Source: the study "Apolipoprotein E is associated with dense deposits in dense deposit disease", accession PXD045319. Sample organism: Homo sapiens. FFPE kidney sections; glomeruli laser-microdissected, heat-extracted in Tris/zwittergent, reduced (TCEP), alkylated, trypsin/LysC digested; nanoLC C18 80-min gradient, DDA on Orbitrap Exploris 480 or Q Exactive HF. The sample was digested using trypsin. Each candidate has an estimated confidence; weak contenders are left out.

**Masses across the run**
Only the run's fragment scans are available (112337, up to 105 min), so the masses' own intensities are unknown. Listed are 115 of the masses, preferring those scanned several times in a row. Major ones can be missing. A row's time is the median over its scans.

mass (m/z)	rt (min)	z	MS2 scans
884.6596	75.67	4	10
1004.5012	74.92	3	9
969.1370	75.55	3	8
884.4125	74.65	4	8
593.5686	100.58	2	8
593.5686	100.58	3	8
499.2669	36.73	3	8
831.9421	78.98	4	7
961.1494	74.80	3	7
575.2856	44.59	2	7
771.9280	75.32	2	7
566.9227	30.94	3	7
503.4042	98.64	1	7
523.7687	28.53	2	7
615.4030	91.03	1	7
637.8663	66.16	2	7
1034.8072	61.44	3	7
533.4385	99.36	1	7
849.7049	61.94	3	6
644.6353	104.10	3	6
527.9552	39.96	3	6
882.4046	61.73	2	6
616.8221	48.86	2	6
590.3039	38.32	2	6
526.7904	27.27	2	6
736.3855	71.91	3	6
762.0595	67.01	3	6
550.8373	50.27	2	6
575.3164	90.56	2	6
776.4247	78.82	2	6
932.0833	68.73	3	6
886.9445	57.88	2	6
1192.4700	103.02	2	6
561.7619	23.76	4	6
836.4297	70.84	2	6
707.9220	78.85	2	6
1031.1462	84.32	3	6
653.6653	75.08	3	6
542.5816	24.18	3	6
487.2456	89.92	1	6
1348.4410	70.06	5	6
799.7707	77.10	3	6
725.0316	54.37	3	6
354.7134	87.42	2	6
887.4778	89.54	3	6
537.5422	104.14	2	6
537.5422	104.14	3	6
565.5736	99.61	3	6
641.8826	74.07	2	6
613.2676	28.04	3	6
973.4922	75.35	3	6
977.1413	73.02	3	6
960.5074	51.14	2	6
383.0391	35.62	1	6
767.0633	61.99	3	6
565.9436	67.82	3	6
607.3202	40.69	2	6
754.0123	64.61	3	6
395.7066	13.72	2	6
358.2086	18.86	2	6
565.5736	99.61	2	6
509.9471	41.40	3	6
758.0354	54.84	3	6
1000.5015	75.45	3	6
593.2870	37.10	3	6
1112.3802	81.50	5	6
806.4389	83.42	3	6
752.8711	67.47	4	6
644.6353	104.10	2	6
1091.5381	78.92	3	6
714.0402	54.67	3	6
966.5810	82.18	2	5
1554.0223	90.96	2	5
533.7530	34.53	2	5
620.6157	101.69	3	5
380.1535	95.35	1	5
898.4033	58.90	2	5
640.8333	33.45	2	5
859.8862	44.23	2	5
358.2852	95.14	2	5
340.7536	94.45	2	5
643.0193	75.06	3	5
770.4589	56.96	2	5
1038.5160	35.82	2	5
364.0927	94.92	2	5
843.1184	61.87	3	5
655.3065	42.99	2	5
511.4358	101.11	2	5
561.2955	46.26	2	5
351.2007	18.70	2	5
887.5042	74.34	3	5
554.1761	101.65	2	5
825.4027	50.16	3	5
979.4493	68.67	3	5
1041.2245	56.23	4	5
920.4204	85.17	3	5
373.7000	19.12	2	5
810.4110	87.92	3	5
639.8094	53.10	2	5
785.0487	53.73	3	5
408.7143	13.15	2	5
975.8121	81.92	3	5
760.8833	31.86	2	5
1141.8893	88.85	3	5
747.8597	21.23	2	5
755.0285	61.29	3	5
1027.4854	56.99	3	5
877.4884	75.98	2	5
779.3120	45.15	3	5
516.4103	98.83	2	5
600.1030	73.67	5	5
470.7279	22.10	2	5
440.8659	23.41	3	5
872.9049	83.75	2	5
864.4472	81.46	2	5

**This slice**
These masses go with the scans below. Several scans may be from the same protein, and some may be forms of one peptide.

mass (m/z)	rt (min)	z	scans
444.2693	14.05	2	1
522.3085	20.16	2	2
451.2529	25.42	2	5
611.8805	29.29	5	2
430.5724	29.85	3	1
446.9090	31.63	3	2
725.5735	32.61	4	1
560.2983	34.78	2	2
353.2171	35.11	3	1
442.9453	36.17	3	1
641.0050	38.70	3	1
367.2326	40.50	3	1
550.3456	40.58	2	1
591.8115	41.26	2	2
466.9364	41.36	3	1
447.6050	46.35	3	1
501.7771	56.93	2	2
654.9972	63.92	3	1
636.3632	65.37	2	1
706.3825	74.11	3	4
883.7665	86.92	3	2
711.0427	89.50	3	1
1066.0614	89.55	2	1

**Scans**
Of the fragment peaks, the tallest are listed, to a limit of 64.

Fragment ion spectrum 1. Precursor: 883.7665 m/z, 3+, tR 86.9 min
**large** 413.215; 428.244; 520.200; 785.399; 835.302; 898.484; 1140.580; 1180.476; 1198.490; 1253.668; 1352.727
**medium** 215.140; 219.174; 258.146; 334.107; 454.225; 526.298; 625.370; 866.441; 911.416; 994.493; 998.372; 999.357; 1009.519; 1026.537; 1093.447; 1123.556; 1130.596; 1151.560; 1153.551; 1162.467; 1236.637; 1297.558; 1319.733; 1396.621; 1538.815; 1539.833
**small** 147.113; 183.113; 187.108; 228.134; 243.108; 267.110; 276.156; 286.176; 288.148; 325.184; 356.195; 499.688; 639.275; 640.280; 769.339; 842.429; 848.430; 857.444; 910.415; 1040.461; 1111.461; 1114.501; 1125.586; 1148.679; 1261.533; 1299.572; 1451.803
Marked peaks:
y3 276.156
y5 526.298
y6 625.370
y7 785.399
y10 1140.580
y11 1253.668
y19 2+ 1151.560
b11 1396.621
y3-H2O 258.146
y10-NH3 1123.556
y11-NH3 1236.637
Possible sequences:
- AEFC(+57.02)VC(+57.02)VC(+57.02)R(+14.02)ISLGR(+14.02)QC(+57.02)VHLSGL (0.30)
- AE(+14.02)FC(+57.02)VC(+57.02)VC(+57.02)RISLGR(+14.02)QC(+57.02)VHLSGL (0.05)

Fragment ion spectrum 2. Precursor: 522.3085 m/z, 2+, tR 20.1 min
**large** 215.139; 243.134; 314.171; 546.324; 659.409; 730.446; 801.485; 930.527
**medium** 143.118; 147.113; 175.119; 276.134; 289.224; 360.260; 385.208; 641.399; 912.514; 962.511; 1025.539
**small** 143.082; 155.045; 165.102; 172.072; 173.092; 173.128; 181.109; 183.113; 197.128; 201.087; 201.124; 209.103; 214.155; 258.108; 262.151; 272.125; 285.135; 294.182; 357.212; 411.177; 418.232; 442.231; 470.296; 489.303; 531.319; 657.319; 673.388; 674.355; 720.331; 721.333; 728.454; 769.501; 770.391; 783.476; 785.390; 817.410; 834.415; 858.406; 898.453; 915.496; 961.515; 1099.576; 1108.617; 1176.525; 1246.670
Marked peaks:
y1 147.113
y2 289.224
y3 360.260
y4 489.303
y5 546.324
y6 659.409
y7 730.446
y8 801.485
y9 930.527
b2 243.134
b3 314.171
b4 385.208
y6-H2O 641.399
y7-NH3 2+ 357.212
y8-H2O 783.476
y9-H2O 912.514
a2 215.139
internal AA 143.082
internal EA-CO 173.092
internal EA 201.087
internal AK(+14.02) 214.155
internal GEA 258.108
internal EAA 272.125
Possible sequences:
- LEAALGEAK(+14.02)K (0.85)

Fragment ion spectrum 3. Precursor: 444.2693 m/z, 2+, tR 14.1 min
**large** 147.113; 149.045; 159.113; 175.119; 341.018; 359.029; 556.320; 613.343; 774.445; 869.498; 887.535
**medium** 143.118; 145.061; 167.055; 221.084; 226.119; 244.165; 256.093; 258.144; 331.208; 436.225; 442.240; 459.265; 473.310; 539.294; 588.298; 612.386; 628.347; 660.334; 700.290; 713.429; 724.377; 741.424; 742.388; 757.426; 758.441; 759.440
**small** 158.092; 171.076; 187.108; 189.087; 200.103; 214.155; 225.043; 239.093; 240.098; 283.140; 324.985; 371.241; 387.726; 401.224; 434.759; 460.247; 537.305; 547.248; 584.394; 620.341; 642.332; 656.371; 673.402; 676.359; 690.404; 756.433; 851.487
Marked peaks:
y1 147.113
y5 673.402
y6 774.445
y6 2+ 387.726
b3 371.241
b5 612.386
b6 741.424
y2-H2O 258.144
y5-NH3 656.371
y6-H2O 756.433
y6-NH3 757.426
a6 713.429
precursor 887.535
Possible sequences:
- ITRLQEK (0.98)

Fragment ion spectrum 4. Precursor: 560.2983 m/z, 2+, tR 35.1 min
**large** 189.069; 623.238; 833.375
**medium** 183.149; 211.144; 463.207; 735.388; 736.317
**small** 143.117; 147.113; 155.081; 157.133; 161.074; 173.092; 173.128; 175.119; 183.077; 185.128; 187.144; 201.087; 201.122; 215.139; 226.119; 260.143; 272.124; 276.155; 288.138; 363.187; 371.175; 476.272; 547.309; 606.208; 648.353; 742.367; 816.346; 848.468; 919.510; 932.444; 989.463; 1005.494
Marked peaks:
y1 147.113
y2 276.155
y3 363.187
y4 476.272
y5 547.309
y6 648.353
y7 735.388
y8 848.468
y9 919.510
b2 201.087
b3 272.124
b2-H2O 183.077
a2 173.092
Possible sequences:
- EAALSTALSEK (0.99)
Another precursor seems to contribute: MGVPIC(+57.02)GAC(+57.02)R (2+, m/z 560.76): y1 175.119, b2 189.069, b3 288.138, y4 463.207, y5 623.238, y7 833.375, y8 932.444, y9 989.463

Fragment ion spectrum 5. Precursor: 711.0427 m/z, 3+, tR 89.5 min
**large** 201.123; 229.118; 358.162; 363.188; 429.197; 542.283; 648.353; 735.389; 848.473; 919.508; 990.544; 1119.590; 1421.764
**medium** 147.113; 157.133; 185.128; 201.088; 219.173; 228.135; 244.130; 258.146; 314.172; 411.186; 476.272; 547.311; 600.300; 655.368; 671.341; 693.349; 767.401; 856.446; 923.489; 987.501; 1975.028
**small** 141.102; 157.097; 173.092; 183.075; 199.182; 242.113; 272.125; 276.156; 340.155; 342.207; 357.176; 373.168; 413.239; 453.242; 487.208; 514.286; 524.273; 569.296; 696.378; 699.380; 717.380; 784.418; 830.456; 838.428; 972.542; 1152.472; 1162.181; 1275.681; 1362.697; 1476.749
Compared with scan 4, this peptide measures about 1011.52 Da heavier. The peaks in common include scan 4's y2, y3, y4, y5, y6, y7, y8 and y9.
Marked peaks:
y1 147.113
y2 276.156
y3 363.188
y4 476.272
y5 547.311
y6 648.353
y7 735.389
y8 848.473
y9 919.508
y10 990.544
y11 1119.590
y12 1275.681
y14 1476.749
b2 229.118
b3 358.162
b4 429.197
b5 542.283
b6 655.368
b8 856.446
y2-H2O 258.146
y3-H2O 2+ 173.092
y7-H2O 717.380
y8-H2O 830.456
y10-H2O 972.542
b3-H2O 340.155
b4-H2O 411.186
b5-H2O 524.273
b8-H2O 838.428
a2 201.123
a5 514.286
internal AL-CO 157.133
internal EA-H2O 183.075
internal AL 185.128
internal EA 201.088
internal LN 228.135
internal SK(+27.99) 244.130
internal EAA 272.125
internal LEA 314.172
internal K(+27.99)EA 357.176
Possible sequences:
- DLEALLNSK(+27.99)EAALSTALSEK (0.90)

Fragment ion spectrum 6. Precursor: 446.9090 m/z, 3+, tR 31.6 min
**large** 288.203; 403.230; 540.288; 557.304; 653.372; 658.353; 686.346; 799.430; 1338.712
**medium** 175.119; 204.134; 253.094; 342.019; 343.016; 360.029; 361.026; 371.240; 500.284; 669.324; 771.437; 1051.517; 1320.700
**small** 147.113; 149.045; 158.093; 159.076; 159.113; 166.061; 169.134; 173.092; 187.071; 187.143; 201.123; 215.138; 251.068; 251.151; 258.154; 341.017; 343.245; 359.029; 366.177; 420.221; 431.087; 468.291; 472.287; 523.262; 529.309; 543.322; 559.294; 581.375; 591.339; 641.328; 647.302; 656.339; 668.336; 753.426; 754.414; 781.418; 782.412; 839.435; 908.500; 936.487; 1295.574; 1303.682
Marked peaks:
y1 175.119
y2 288.203
y3 403.230
y4 540.288
y5 653.372
y6 782.412
y7 839.435
y7 2+ 420.221
b2 258.154
b3 371.240
b4 500.284
b5 557.304
b6 686.346
b7 799.430
b8 936.487
b9 1051.517
y1-NH3 158.093
y4-NH3 523.262
b6-H2O 668.336
b6-NH3 669.324
b7-H2O 781.418
a3 343.245
a4 472.287
a5 529.309
a6 658.353
a7 771.437
a8 908.500
precursor 1338.712
internal EG-CO 159.076
internal EG 187.071
internal TL-CO 187.143
internal TL 215.138
internal LH 251.151
internal HD 253.094
internal LHD 366.177
Possible sequences:
- RTLEGELHDLR (0.99)

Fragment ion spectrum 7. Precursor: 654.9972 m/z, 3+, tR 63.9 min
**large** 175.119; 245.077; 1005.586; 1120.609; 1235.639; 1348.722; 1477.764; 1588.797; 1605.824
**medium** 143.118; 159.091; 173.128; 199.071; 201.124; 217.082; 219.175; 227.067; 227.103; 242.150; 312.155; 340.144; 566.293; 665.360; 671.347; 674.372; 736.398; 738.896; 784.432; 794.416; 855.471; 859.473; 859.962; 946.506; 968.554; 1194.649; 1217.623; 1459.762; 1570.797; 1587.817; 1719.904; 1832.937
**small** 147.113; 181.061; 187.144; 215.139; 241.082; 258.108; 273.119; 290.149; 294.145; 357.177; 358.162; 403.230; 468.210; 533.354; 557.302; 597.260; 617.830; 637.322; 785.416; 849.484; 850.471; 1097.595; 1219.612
Marked peaks:
y1 175.119
y2 290.149
y3 403.230
y4 566.293
y5 665.360
y6 736.398
y7 849.484
y8 1005.586
y9 1120.609
y10 1235.639
y11 1348.722
y12 1477.764
y13 1605.824
y14 2+ 859.962
b2 245.077
b3 358.162
y2-NH3 273.119
y10-H2O 1217.623
y12-H2O 1459.762
y13-H2O 1587.817
y13-NH3 1588.797
y13-H2O 2+ 794.416
b2-H2O 227.067
b4-H2O 468.210
a2 217.082
internal LQ 242.150
internal QE 258.108
internal DLQ 357.177
Possible sequences:
- EDLQELN(+0.98)DRLAVYIDR (0.70)
- EDLQ(+0.98)ELNDRLAVYIDR (0.20)

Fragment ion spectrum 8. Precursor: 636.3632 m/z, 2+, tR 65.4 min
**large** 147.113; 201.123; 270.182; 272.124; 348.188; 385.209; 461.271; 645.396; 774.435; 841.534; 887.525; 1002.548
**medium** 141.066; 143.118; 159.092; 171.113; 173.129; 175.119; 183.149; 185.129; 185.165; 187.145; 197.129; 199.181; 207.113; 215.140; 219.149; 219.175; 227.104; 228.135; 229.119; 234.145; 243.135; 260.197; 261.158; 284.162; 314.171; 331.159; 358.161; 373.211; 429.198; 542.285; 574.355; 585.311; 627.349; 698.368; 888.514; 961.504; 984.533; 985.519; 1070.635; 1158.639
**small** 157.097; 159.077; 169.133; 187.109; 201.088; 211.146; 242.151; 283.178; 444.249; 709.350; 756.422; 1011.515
Marked peaks:
y1 147.113
y2 234.145
y3 348.188
y4 461.271
y5 574.355
y6 645.396
y7 774.435
y8 887.525
y9 1002.548
y10 1158.639
b2 270.182
b3 385.209
b5 2+ 314.171
b6 698.368
y3-NH3 331.159
y4-NH3 444.249
y7-H2O 756.422
y9-H2O 984.533
y9-NH3 985.519
internal AL 185.129
internal EA 201.088
internal DL-CO 201.123
internal LE-CO 215.140
internal LN 228.135
internal DL 229.119
internal LE 243.135
internal K(+27.99)D 272.124
internal DLE 358.161
internal DLEA 429.198
Possible sequences:
- LK(+27.99)DLEALLNSK (0.90)

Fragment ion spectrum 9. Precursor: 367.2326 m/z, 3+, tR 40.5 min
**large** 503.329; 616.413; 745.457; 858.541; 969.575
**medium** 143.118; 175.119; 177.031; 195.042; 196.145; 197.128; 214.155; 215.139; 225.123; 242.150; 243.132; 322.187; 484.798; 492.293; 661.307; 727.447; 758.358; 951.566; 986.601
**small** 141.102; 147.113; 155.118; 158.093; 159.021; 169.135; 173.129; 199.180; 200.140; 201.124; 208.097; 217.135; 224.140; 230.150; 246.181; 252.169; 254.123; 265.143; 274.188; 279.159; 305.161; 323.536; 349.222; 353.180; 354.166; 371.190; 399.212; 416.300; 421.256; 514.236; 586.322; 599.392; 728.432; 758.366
Marked peaks:
y1 175.119
y2 274.188
y3 416.300
y4 503.329
y4 2+ 252.169
y5 616.413
y6 745.457
y7 858.541
y8 986.601
b2 242.150
y1-NH3 158.093
y3-NH3 2+ 200.140
y5-NH3 599.392
y6-H2O 727.447
y6-NH3 728.432
y8-NH3 969.575
y8-H2O 2+ 484.798
b2-H2O 224.140
b2-NH3 225.123
a2 214.155
internal LS-CO 173.129
internal LS 201.124
internal LE-CO 215.139
internal SK(+14.02) 230.150
internal LE 243.132
internal QLE-H2O 353.180
internal QLE 371.190
Possible sequences:
- LQLELSK(+14.02)VR (0.90)

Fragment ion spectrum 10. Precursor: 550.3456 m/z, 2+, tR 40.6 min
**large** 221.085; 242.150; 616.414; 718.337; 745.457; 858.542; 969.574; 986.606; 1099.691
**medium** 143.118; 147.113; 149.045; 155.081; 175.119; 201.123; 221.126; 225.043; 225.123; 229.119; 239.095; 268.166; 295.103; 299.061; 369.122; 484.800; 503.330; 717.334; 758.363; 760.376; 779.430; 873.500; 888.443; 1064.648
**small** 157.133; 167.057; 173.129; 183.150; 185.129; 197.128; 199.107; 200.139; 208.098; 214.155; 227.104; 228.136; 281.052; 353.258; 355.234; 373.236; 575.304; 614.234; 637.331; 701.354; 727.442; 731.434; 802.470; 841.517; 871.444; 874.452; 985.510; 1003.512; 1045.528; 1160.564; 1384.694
Same neutral mass as scan 9, at another charge and at about the same time. Shared peaks include that scan's b2, y1, y4, y5, y6, y7 and y8.
Marked peaks:
y1 175.119
y4 503.330
y5 616.414
y6 745.457
y6 2+ 373.236
y7 858.542
y8 986.606
b2 242.150
b3 355.234
y6-H2O 727.442
y7-NH3 841.517
y8-NH3 969.574
y8-H2O 2+ 484.800
b2-NH3 225.123
a2 214.155
precursor 1099.691
internal LS-CO 173.129
internal LS 201.123
Possible sequences:
- LQLELSK(+14.02)VR (0.85)

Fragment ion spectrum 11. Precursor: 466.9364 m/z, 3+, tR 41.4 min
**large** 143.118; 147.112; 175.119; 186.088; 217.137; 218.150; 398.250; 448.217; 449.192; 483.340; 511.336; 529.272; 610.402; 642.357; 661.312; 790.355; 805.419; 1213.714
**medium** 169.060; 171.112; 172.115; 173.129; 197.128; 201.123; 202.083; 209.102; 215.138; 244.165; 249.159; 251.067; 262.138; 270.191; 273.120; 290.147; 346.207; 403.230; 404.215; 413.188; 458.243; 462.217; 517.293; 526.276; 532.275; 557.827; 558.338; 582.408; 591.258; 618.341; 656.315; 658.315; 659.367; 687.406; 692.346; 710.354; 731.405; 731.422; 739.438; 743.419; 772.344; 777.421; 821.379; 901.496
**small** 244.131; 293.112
Marked peaks:
y1 147.112
y2 218.150
y4 404.215
y5 517.293
y7 659.367
y9 901.496
y11 2+ 557.827
y12 1213.714
b2 186.088
y2-NH3 201.123
b2-NH3 169.060
b13-NH3 2+ 618.341
Possible sequences:
- GQVAK(+14.02)LEAALGEAK (0.85)

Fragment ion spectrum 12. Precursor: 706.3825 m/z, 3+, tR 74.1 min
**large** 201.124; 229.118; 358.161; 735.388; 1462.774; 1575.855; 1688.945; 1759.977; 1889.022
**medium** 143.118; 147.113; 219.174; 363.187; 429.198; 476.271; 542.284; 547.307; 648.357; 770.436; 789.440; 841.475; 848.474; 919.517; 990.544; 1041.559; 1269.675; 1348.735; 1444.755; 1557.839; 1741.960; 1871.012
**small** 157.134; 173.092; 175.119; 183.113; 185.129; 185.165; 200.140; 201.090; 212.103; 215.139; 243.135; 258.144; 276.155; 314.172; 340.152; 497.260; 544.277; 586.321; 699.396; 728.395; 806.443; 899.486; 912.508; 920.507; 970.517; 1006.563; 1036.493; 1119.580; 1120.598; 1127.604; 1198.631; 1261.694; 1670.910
Relative to scan 5, the neutral mass is about 13.98 Da lighter. Shared peaks include that scan's y4, y5, y6, y7, y8, y9, y10 and y11. Shifted by that mass: that scan's y12 to 1261.694, y14 to 1462.774.
Marked peaks:
y1 147.113
y2 276.155
y3 363.187
y4 476.271
y5 547.307
y6 648.357
y7 735.388
y8 848.474
y9 919.517
y10 990.544
y11 1119.580
y12 1261.694
y13 1348.735
y14 1462.774
y15 1575.855
y16 1688.945
y17 1759.977
y18 1889.022
b2 229.118
b3 358.161
b4 429.198
b5 542.284
b10 1127.604
b11 1198.631
b12 1269.675
y2-H2O 258.144
y3-H2O 2+ 173.092
y14-H2O 1444.755
y15-H2O 1557.839
y17-H2O 1741.960
y18-H2O 1871.012
b3-H2O 340.152
a2 201.124
internal AL-CO 157.134
internal AL 185.129
internal LE-CO 215.139
internal LE 243.135
internal LEA 314.172
Possible sequences:
- DLEALLNSK(+14.02)EAALSTALSEK (0.90)

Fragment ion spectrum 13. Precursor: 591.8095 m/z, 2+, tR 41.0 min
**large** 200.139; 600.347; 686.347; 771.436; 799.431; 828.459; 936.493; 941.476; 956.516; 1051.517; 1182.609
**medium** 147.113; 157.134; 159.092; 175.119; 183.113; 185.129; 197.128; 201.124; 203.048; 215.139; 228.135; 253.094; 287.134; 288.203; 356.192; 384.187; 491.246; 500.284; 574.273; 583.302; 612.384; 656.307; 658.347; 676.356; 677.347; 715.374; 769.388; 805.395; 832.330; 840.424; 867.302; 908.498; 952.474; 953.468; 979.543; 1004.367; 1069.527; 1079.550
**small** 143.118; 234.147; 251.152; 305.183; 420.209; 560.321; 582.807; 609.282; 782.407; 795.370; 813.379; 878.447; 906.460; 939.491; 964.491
Against scan 6, the neutral mass is about 156.10 Da lighter. Shared peaks include scan 6's b4, b6, b7, b8 and b9. Shifted by that mass: that scan's y4 to 384.187 (y3 here).
Marked peaks:
y3 384.187
b4 500.284
b6 686.347
b7 799.431
b8 936.493
b9 1051.517
b7-NH3 782.407
a7 771.436
a8 908.498
precursor-H2O 2+ 582.807
precursor-NH3 2+ 583.302
precursor 1182.609
Possible sequences:
- RTLEGELHDL (0.98)

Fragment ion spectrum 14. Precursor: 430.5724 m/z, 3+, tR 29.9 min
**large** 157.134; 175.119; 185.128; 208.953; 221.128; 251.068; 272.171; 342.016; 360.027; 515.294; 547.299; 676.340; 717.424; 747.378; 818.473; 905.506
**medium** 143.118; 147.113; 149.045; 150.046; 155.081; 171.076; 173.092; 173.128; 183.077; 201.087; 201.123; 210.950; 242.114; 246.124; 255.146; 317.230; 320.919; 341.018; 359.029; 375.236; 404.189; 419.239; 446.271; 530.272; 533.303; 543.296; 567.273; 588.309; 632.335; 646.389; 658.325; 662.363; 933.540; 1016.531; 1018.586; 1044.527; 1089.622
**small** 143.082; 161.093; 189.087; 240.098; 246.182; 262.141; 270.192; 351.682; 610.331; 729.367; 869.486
Relative to scan 4, this peptide measures about 170.11 Da heavier. Shared peaks include scan 4's b2. Moved by the same mass: that scan's y1 to 317.230 (y2 here), y2 to 446.271 (y3 here), y3 to 533.303 (y4 here), y4 to 646.389 (y5 here), y5 to 717.424 (y6 here).
Marked peaks:
y1 175.119
y2 317.230
y3 446.271
y4 533.303
y5 646.389
y6 717.424
y7 818.473
y8 905.506
y9 1018.586
y10 1089.622
b2 201.087
y4-H2O 515.294
b2-H2O 183.077
a2 173.092
Possible sequences:
- EAALSTALSEK(+14.02)R (0.90)

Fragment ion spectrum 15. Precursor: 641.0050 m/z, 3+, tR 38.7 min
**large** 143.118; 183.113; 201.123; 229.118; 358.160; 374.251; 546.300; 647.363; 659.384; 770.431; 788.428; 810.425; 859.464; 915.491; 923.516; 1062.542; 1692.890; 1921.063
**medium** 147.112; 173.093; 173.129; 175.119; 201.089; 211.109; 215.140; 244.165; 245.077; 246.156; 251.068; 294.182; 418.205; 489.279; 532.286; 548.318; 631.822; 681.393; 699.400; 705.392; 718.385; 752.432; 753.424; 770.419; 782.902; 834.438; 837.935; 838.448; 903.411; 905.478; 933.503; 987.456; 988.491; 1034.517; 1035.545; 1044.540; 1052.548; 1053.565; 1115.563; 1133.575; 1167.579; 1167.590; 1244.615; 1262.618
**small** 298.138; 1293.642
Marked peaks:
y1 147.112
y3 374.251
y4 489.279
y5 546.300
y6 659.384
y7 788.428
y8 859.464
y9 988.491
y12 1293.642
y13 2+ 718.385
y16 1692.890
b2 229.118
b7 699.400
b8 770.431
b9 933.503
b10 1062.542
b11 1133.575
b12 1262.618
b12 2+ 631.822
y7-H2O 770.419
y16-H2O 2+ 837.935
y16-NH3 2+ 838.448
b2-H2O 211.109
b3-H2O 298.138
b7-H2O 681.393
b8-H2O 752.432
b8-NH3 753.424
b9-H2O 915.491
b10-H2O 1044.540
b11-H2O 1115.563
b12-H2O 1244.615
a2 201.123
internal EA-CO 173.093
internal EA 201.089
Possible sequences:
- EVSGIK(+14.02)AAYEAELGDARK (0.90)

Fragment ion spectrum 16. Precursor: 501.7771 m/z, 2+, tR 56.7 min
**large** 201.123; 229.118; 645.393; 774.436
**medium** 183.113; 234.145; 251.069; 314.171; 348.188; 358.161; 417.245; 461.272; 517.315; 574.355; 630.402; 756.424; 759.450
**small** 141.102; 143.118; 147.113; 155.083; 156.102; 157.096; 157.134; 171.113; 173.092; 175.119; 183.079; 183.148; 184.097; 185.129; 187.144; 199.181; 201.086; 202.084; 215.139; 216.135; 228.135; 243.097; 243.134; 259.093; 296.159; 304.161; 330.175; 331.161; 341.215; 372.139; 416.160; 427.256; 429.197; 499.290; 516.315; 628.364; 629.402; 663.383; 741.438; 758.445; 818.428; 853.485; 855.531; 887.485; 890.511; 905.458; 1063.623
Against scan 8, this peptide measures about 269.17 Da lighter. Shared peaks include scan 8's y1, y2, y3, y4, y5, y6 and y7. Shifted by that mass: scan 8's b6 to 429.197 (b4 here).
Marked peaks:
y1 147.113
y2 234.145
y3 348.188
y4 461.272
y5 574.355
y6 645.393
y7 774.436
b2 229.118
b3 358.161
b4 429.197
y2-H2O 216.135
y3-H2O 330.175
y3-NH3 331.161
y6-NH3 628.364
y7-H2O 756.424
a2 201.123
internal AL-CO 157.134
internal EA-CO 173.092
internal AL 185.129
internal EA 201.086
internal NS 202.084
internal LE-CO 215.139
internal LN 228.135
internal LE 243.134
internal LEA-H2O 296.159
internal LEA 314.171
internal LLN 341.215
internal LEAL 427.256
Possible sequences:
- DLEALLNSK (0.99)

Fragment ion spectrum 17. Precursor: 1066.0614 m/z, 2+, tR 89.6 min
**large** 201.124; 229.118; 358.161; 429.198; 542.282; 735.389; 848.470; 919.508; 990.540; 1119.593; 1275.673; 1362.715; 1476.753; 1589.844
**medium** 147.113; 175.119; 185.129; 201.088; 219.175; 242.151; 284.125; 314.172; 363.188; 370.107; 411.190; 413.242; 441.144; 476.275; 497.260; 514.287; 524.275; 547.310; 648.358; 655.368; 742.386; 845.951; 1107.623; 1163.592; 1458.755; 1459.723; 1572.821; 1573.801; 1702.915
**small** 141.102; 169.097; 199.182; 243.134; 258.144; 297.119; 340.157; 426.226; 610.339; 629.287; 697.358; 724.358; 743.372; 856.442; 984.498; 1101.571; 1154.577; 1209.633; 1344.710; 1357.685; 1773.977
Same neutral mass as scan 5, at another charge and at about the same time. Shared peaks include that scan's y6, y7, y8, y9, y10, y11, y12 and y14.
Marked peaks:
y1 147.113
y3 363.188
y4 476.275
y5 547.310
y6 648.358
y7 735.389
y8 848.470
y9 919.508
y10 990.540
y11 1119.593
y12 1275.673
y13 1362.715
y14 1476.753
y15 1589.844
y16 1702.915
y17 1773.977
b2 229.118
b3 358.161
b4 429.198
b5 542.282
b6 655.368
b8 856.442
b14 2+ 742.386
y2-H2O 258.144
y11-H2O 1101.571
y13-H2O 1344.710
y14-H2O 1458.755
y14-NH3 1459.723
y15-NH3 1572.821
b4-H2O 411.190
b5-H2O 524.275
b19-NH3 2+ 984.498
a2 201.124
a5 514.287
internal AL 185.129
internal EA 201.088
internal LE 243.134
internal LEA 314.172
Possible sequences:
- DLEALLNSK(+27.99)EAALSTALSEK (0.90)

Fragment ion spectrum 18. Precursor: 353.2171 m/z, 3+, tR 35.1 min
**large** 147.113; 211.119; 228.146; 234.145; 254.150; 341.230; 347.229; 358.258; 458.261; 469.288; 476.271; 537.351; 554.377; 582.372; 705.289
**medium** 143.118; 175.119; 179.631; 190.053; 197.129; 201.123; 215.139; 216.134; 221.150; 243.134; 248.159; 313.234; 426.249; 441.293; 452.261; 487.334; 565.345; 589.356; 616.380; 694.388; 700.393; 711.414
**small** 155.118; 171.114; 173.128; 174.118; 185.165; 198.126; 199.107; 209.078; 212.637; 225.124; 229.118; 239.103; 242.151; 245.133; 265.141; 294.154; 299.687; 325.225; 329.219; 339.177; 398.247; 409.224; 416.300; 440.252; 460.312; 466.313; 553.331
Marked peaks:
y1 147.113
y2 234.145
y3 347.229
y3 2+ 174.118
y4 476.271
y5 589.356
b2 228.146
b3 341.230
b4 469.288
b5 582.372
b6 711.414
y2-H2O 216.134
y3-H2O 329.219
y4-H2O 458.261
y6-NH3 700.393
b2-NH3 211.119
b4-NH3 452.261
b5-NH3 565.345
b6-NH3 694.388
a3 313.234
a4 441.293
a5 554.377
internal LS-CO 173.128
internal LS 201.123
internal LE-CO 215.139
internal LE-H2O 225.124
internal LQ 242.151
internal LE 243.134
Possible sequences:
- ARLQLELSK (0.99)

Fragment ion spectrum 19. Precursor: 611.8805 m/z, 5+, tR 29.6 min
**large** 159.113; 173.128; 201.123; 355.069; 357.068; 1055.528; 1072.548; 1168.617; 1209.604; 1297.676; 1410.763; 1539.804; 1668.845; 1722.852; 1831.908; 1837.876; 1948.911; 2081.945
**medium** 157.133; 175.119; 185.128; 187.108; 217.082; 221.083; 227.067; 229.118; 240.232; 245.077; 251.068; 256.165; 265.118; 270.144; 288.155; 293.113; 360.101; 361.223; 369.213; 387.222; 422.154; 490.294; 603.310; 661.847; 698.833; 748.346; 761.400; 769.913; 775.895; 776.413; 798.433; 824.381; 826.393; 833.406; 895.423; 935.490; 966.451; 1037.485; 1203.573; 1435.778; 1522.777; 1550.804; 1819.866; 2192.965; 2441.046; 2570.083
Marked peaks:
y1 175.119
y7 798.433
y8 935.490
y9 1072.548
y10 1209.604
y11 2+ 661.847
y12 1435.778
y13 1550.804
y13 2+ 775.895
y15 1722.852
y16 1837.876
y18 2081.945
y21 2441.046
y22 2570.083
b2 187.108
b3 288.155
b4 387.222
y9-NH3 1055.528
y16-H2O 1819.866
y17-H2O 1948.911
y19-H2O 2192.965
b3-H2O 270.144
b4-H2O 369.213
a2 159.113
internal VT-CO 173.128
internal VT 201.123
internal ED-CO 217.082
internal ED-H2O 227.067
internal VE 229.118
internal ED 245.077
internal EDD 360.101
Possible sequences:
- SVTVVEDDEDEDGDDLLHHHHVSGSRR (0.99)

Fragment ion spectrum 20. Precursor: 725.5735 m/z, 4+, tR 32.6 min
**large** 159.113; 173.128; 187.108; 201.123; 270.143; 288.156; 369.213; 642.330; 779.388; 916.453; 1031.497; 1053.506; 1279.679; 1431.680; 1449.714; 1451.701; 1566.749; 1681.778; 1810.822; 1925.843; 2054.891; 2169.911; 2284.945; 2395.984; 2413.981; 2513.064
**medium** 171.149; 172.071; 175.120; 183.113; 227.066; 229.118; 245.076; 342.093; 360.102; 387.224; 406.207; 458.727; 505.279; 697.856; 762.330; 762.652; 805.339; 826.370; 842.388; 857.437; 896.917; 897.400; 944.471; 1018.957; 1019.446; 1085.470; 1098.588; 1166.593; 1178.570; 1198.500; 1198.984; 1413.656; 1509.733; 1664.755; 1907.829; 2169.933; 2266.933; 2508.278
Against scan 19, the neutral mass is about 156.10 Da lighter. The peaks in common include that scan's b2, b3, b4 and y1. Shifted by that mass: scan 19's y7 to 642.330 (y6 here), y8 to 779.388 (y7 here), y9 to 916.453 (y8 here), y10 to 1053.506 (y9 here), y12 to 1279.679 (y11 here).
Marked peaks:
y1 175.120
y4 406.207
y5 505.279
y6 642.330
y7 779.388
y8 916.453
y8 2+ 458.727
y9 1053.506
y10 1166.593
y11 1279.679
y12 2+ 697.856
y13 1509.733
y14 1566.749
y15 1681.778
y16 1810.822
y17 1925.843
y18 2054.891
y19 2169.911
y19 2+ 1085.470
y20 2284.945
y20 3+ 762.330
y21 2413.981
y21 3+ 805.339
y22 2513.064
b2 187.108
b3 288.156
b4 387.224
y15-NH3 1664.755
y16-H2O 2+ 896.917
y16-NH3 2+ 897.400
y17-H2O 1907.829
y18-H2O 2+ 1018.957
y18-NH3 2+ 1019.446
y20-H2O 2266.933
y21-H2O 2395.984
y21-H2O 2+ 1198.500
y21-NH3 2+ 1198.984
b3-H2O 270.143
b4-H2O 369.213
a2 159.113
internal VT-CO 173.128
internal VT-H2O 183.113
internal VT 201.123
internal ED-H2O 227.066
internal VE 229.118
internal ED 245.076
internal EDD-H2O 342.093
internal EDD 360.102
Possible sequences:
- SVTVVEDDEDEDGDDLLHHHHVSGSR (0.99)

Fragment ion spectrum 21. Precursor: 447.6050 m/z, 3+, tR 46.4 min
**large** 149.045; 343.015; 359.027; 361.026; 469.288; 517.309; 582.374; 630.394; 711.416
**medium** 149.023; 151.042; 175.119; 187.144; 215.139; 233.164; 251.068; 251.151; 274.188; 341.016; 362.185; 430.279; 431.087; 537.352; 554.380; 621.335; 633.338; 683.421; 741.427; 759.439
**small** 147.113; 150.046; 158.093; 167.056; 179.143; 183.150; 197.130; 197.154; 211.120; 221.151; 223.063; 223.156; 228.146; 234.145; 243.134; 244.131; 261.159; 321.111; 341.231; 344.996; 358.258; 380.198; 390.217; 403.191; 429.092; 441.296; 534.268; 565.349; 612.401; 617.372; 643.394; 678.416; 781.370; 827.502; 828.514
Compared with scan 18, this peptide measures about 283.16 Da heavier. Shared peaks include scan 18's b2, b3, b4, b5 and b6. Moved by the same mass: that scan's y1 to 430.279 (y3 here), y2 to 517.309 (y4 here), y3 to 630.394 (y5 here), y4 to 759.439 (y6 here).
Marked peaks:
y1 175.119
y2 274.188
y3 430.279
y4 517.309
y5 630.394
y6 759.439
b2 228.146
b3 341.231
b4 469.288
b5 582.374
b6 711.416
y1-NH3 158.093
y6-H2O 741.427
b2-NH3 211.120
b5-NH3 565.349
a4 441.296
a5 554.380
a6 683.421
Possible sequences:
- ARLQLELSK(+27.99)VR (0.90)

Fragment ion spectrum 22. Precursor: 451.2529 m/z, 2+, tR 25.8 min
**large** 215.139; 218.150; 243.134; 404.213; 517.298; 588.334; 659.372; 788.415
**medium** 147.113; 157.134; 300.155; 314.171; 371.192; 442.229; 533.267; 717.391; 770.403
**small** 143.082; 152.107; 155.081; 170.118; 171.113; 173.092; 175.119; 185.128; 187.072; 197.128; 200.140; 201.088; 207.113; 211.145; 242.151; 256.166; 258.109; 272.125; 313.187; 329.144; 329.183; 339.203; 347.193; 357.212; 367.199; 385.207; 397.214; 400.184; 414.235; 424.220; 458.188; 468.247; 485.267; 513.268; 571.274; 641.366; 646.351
Against scan 2, this peptide measures about 142.11 Da lighter. The peaks in common include scan 2's b2, b3, b4 and y1. Moved by the same mass: scan 2's y3 to 218.150 (y2 here), y4 to 347.193 (y3 here), y5 to 404.213 (y4 here), y6 to 517.298 (y5 here), y7 to 588.334 (y6 here).
Marked peaks:
y1 147.113
y2 218.150
y3 347.193
y4 404.213
y5 517.298
y6 588.334
y7 659.372
y8 788.415
b2 243.134
b3 314.171
b4 385.207
y2-H2O 200.140
y3-H2O 329.183
y7-H2O 641.366
y8-H2O 770.403
b4-H2O 367.199
a2 215.139
a4 357.212
internal AA 143.082
internal AL-CO 157.134
internal LG 171.113
internal EA-CO 173.092
internal AL 185.128
internal GE 187.072
internal EA 201.088
internal ALG 242.151
internal AAL 256.166
internal GEA 258.109
internal EAA 272.125
internal LGE 300.155
internal AALG 313.187
internal ALGE 371.192
Possible sequences:
- LEAALGEAK (0.99)

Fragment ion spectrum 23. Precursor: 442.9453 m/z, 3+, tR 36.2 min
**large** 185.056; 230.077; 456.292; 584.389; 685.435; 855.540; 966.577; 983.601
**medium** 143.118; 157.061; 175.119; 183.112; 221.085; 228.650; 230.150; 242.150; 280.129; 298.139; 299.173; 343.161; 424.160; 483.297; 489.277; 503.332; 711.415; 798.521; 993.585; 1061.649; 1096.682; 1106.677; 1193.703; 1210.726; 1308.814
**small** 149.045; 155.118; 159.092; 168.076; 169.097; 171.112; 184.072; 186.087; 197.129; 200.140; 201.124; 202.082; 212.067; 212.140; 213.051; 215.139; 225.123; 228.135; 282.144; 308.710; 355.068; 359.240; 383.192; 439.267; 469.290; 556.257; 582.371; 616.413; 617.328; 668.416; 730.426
Marked peaks:
y1 175.119
y4 503.332
y5 616.413
y5 2+ 308.710
b4 469.290
b5 582.371
b6 711.415
y3-NH3 2+ 200.140
Possible sequences:
- ARLQLELSK(+14.02)VR (0.40)

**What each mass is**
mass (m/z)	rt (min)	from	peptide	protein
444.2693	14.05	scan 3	ITRLQEK	LMNA
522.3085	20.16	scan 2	LEAALGEAK(+14.02)K	LMNA
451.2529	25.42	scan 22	LEAALGEAK	LMNA
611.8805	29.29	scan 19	SVTVVEDDEDEDGDDLLHHHHVSGSRR	a variant or close relative of LMNA
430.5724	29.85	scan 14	EAALSTALSEK(+14.02)R	LMNA
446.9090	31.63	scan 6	RTLEGELHDLR	LMNA
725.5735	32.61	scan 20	SVTVVEDDEDEDGDDLLHHHHVSGSR	a variant or close relative of LMNA
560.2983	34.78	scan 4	EAALSTALSEK	LMNA
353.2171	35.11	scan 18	ARLQLELSK	LMNA
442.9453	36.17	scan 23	ARLQLELSK(+14.02)VR (only a guess)	LMNA, if the peptide is right
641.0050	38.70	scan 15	EVSGIK(+14.02)AAYEAELGDARK	LMNA
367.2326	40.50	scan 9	LQLELSK(+14.02)VR	LMNA
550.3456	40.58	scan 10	LQLELSK(+14.02)VR	LMNA
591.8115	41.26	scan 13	RTLEGELHDL	LMNA
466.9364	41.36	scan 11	GQVAK(+14.02)LEAALGEAK	LMNA
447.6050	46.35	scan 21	ARLQLELSK(+27.99)VR	LMNA
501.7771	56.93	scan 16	DLEALLNSK	LMNA
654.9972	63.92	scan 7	EDLQELN(+0.98)DRLAVYIDR (site uncertain)	LMNA
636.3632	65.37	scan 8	LK(+27.99)DLEALLNSK	LMNA
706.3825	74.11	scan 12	DLEALLNSK(+14.02)EAALSTALSEK	LMNA
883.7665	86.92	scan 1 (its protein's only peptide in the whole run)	AEFC(+57.02)VC(+57.02)VC(+57.02)R(+14.02)ISLGR(+14.02)QC(+57.02)VHLSGL (only a guess)	TBCD, if the peptide is right (rests on one peptide)
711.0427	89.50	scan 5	DLEALLNSK(+27.99)EAALSTALSEK	LMNA
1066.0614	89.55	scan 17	DLEALLNSK(+27.99)EAALSTALSEK	LMNA

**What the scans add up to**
- Scans 2, 3, 4, 5, 6, 7, 8, 9, 10, 11, 12, 13, 14, 15, 16, 17, 18, 19, 20, 21 and 22: 18 peptides of Prelamin-A/C (LMNA, P02545) or of its close relatives. Scan 23 may belong here too.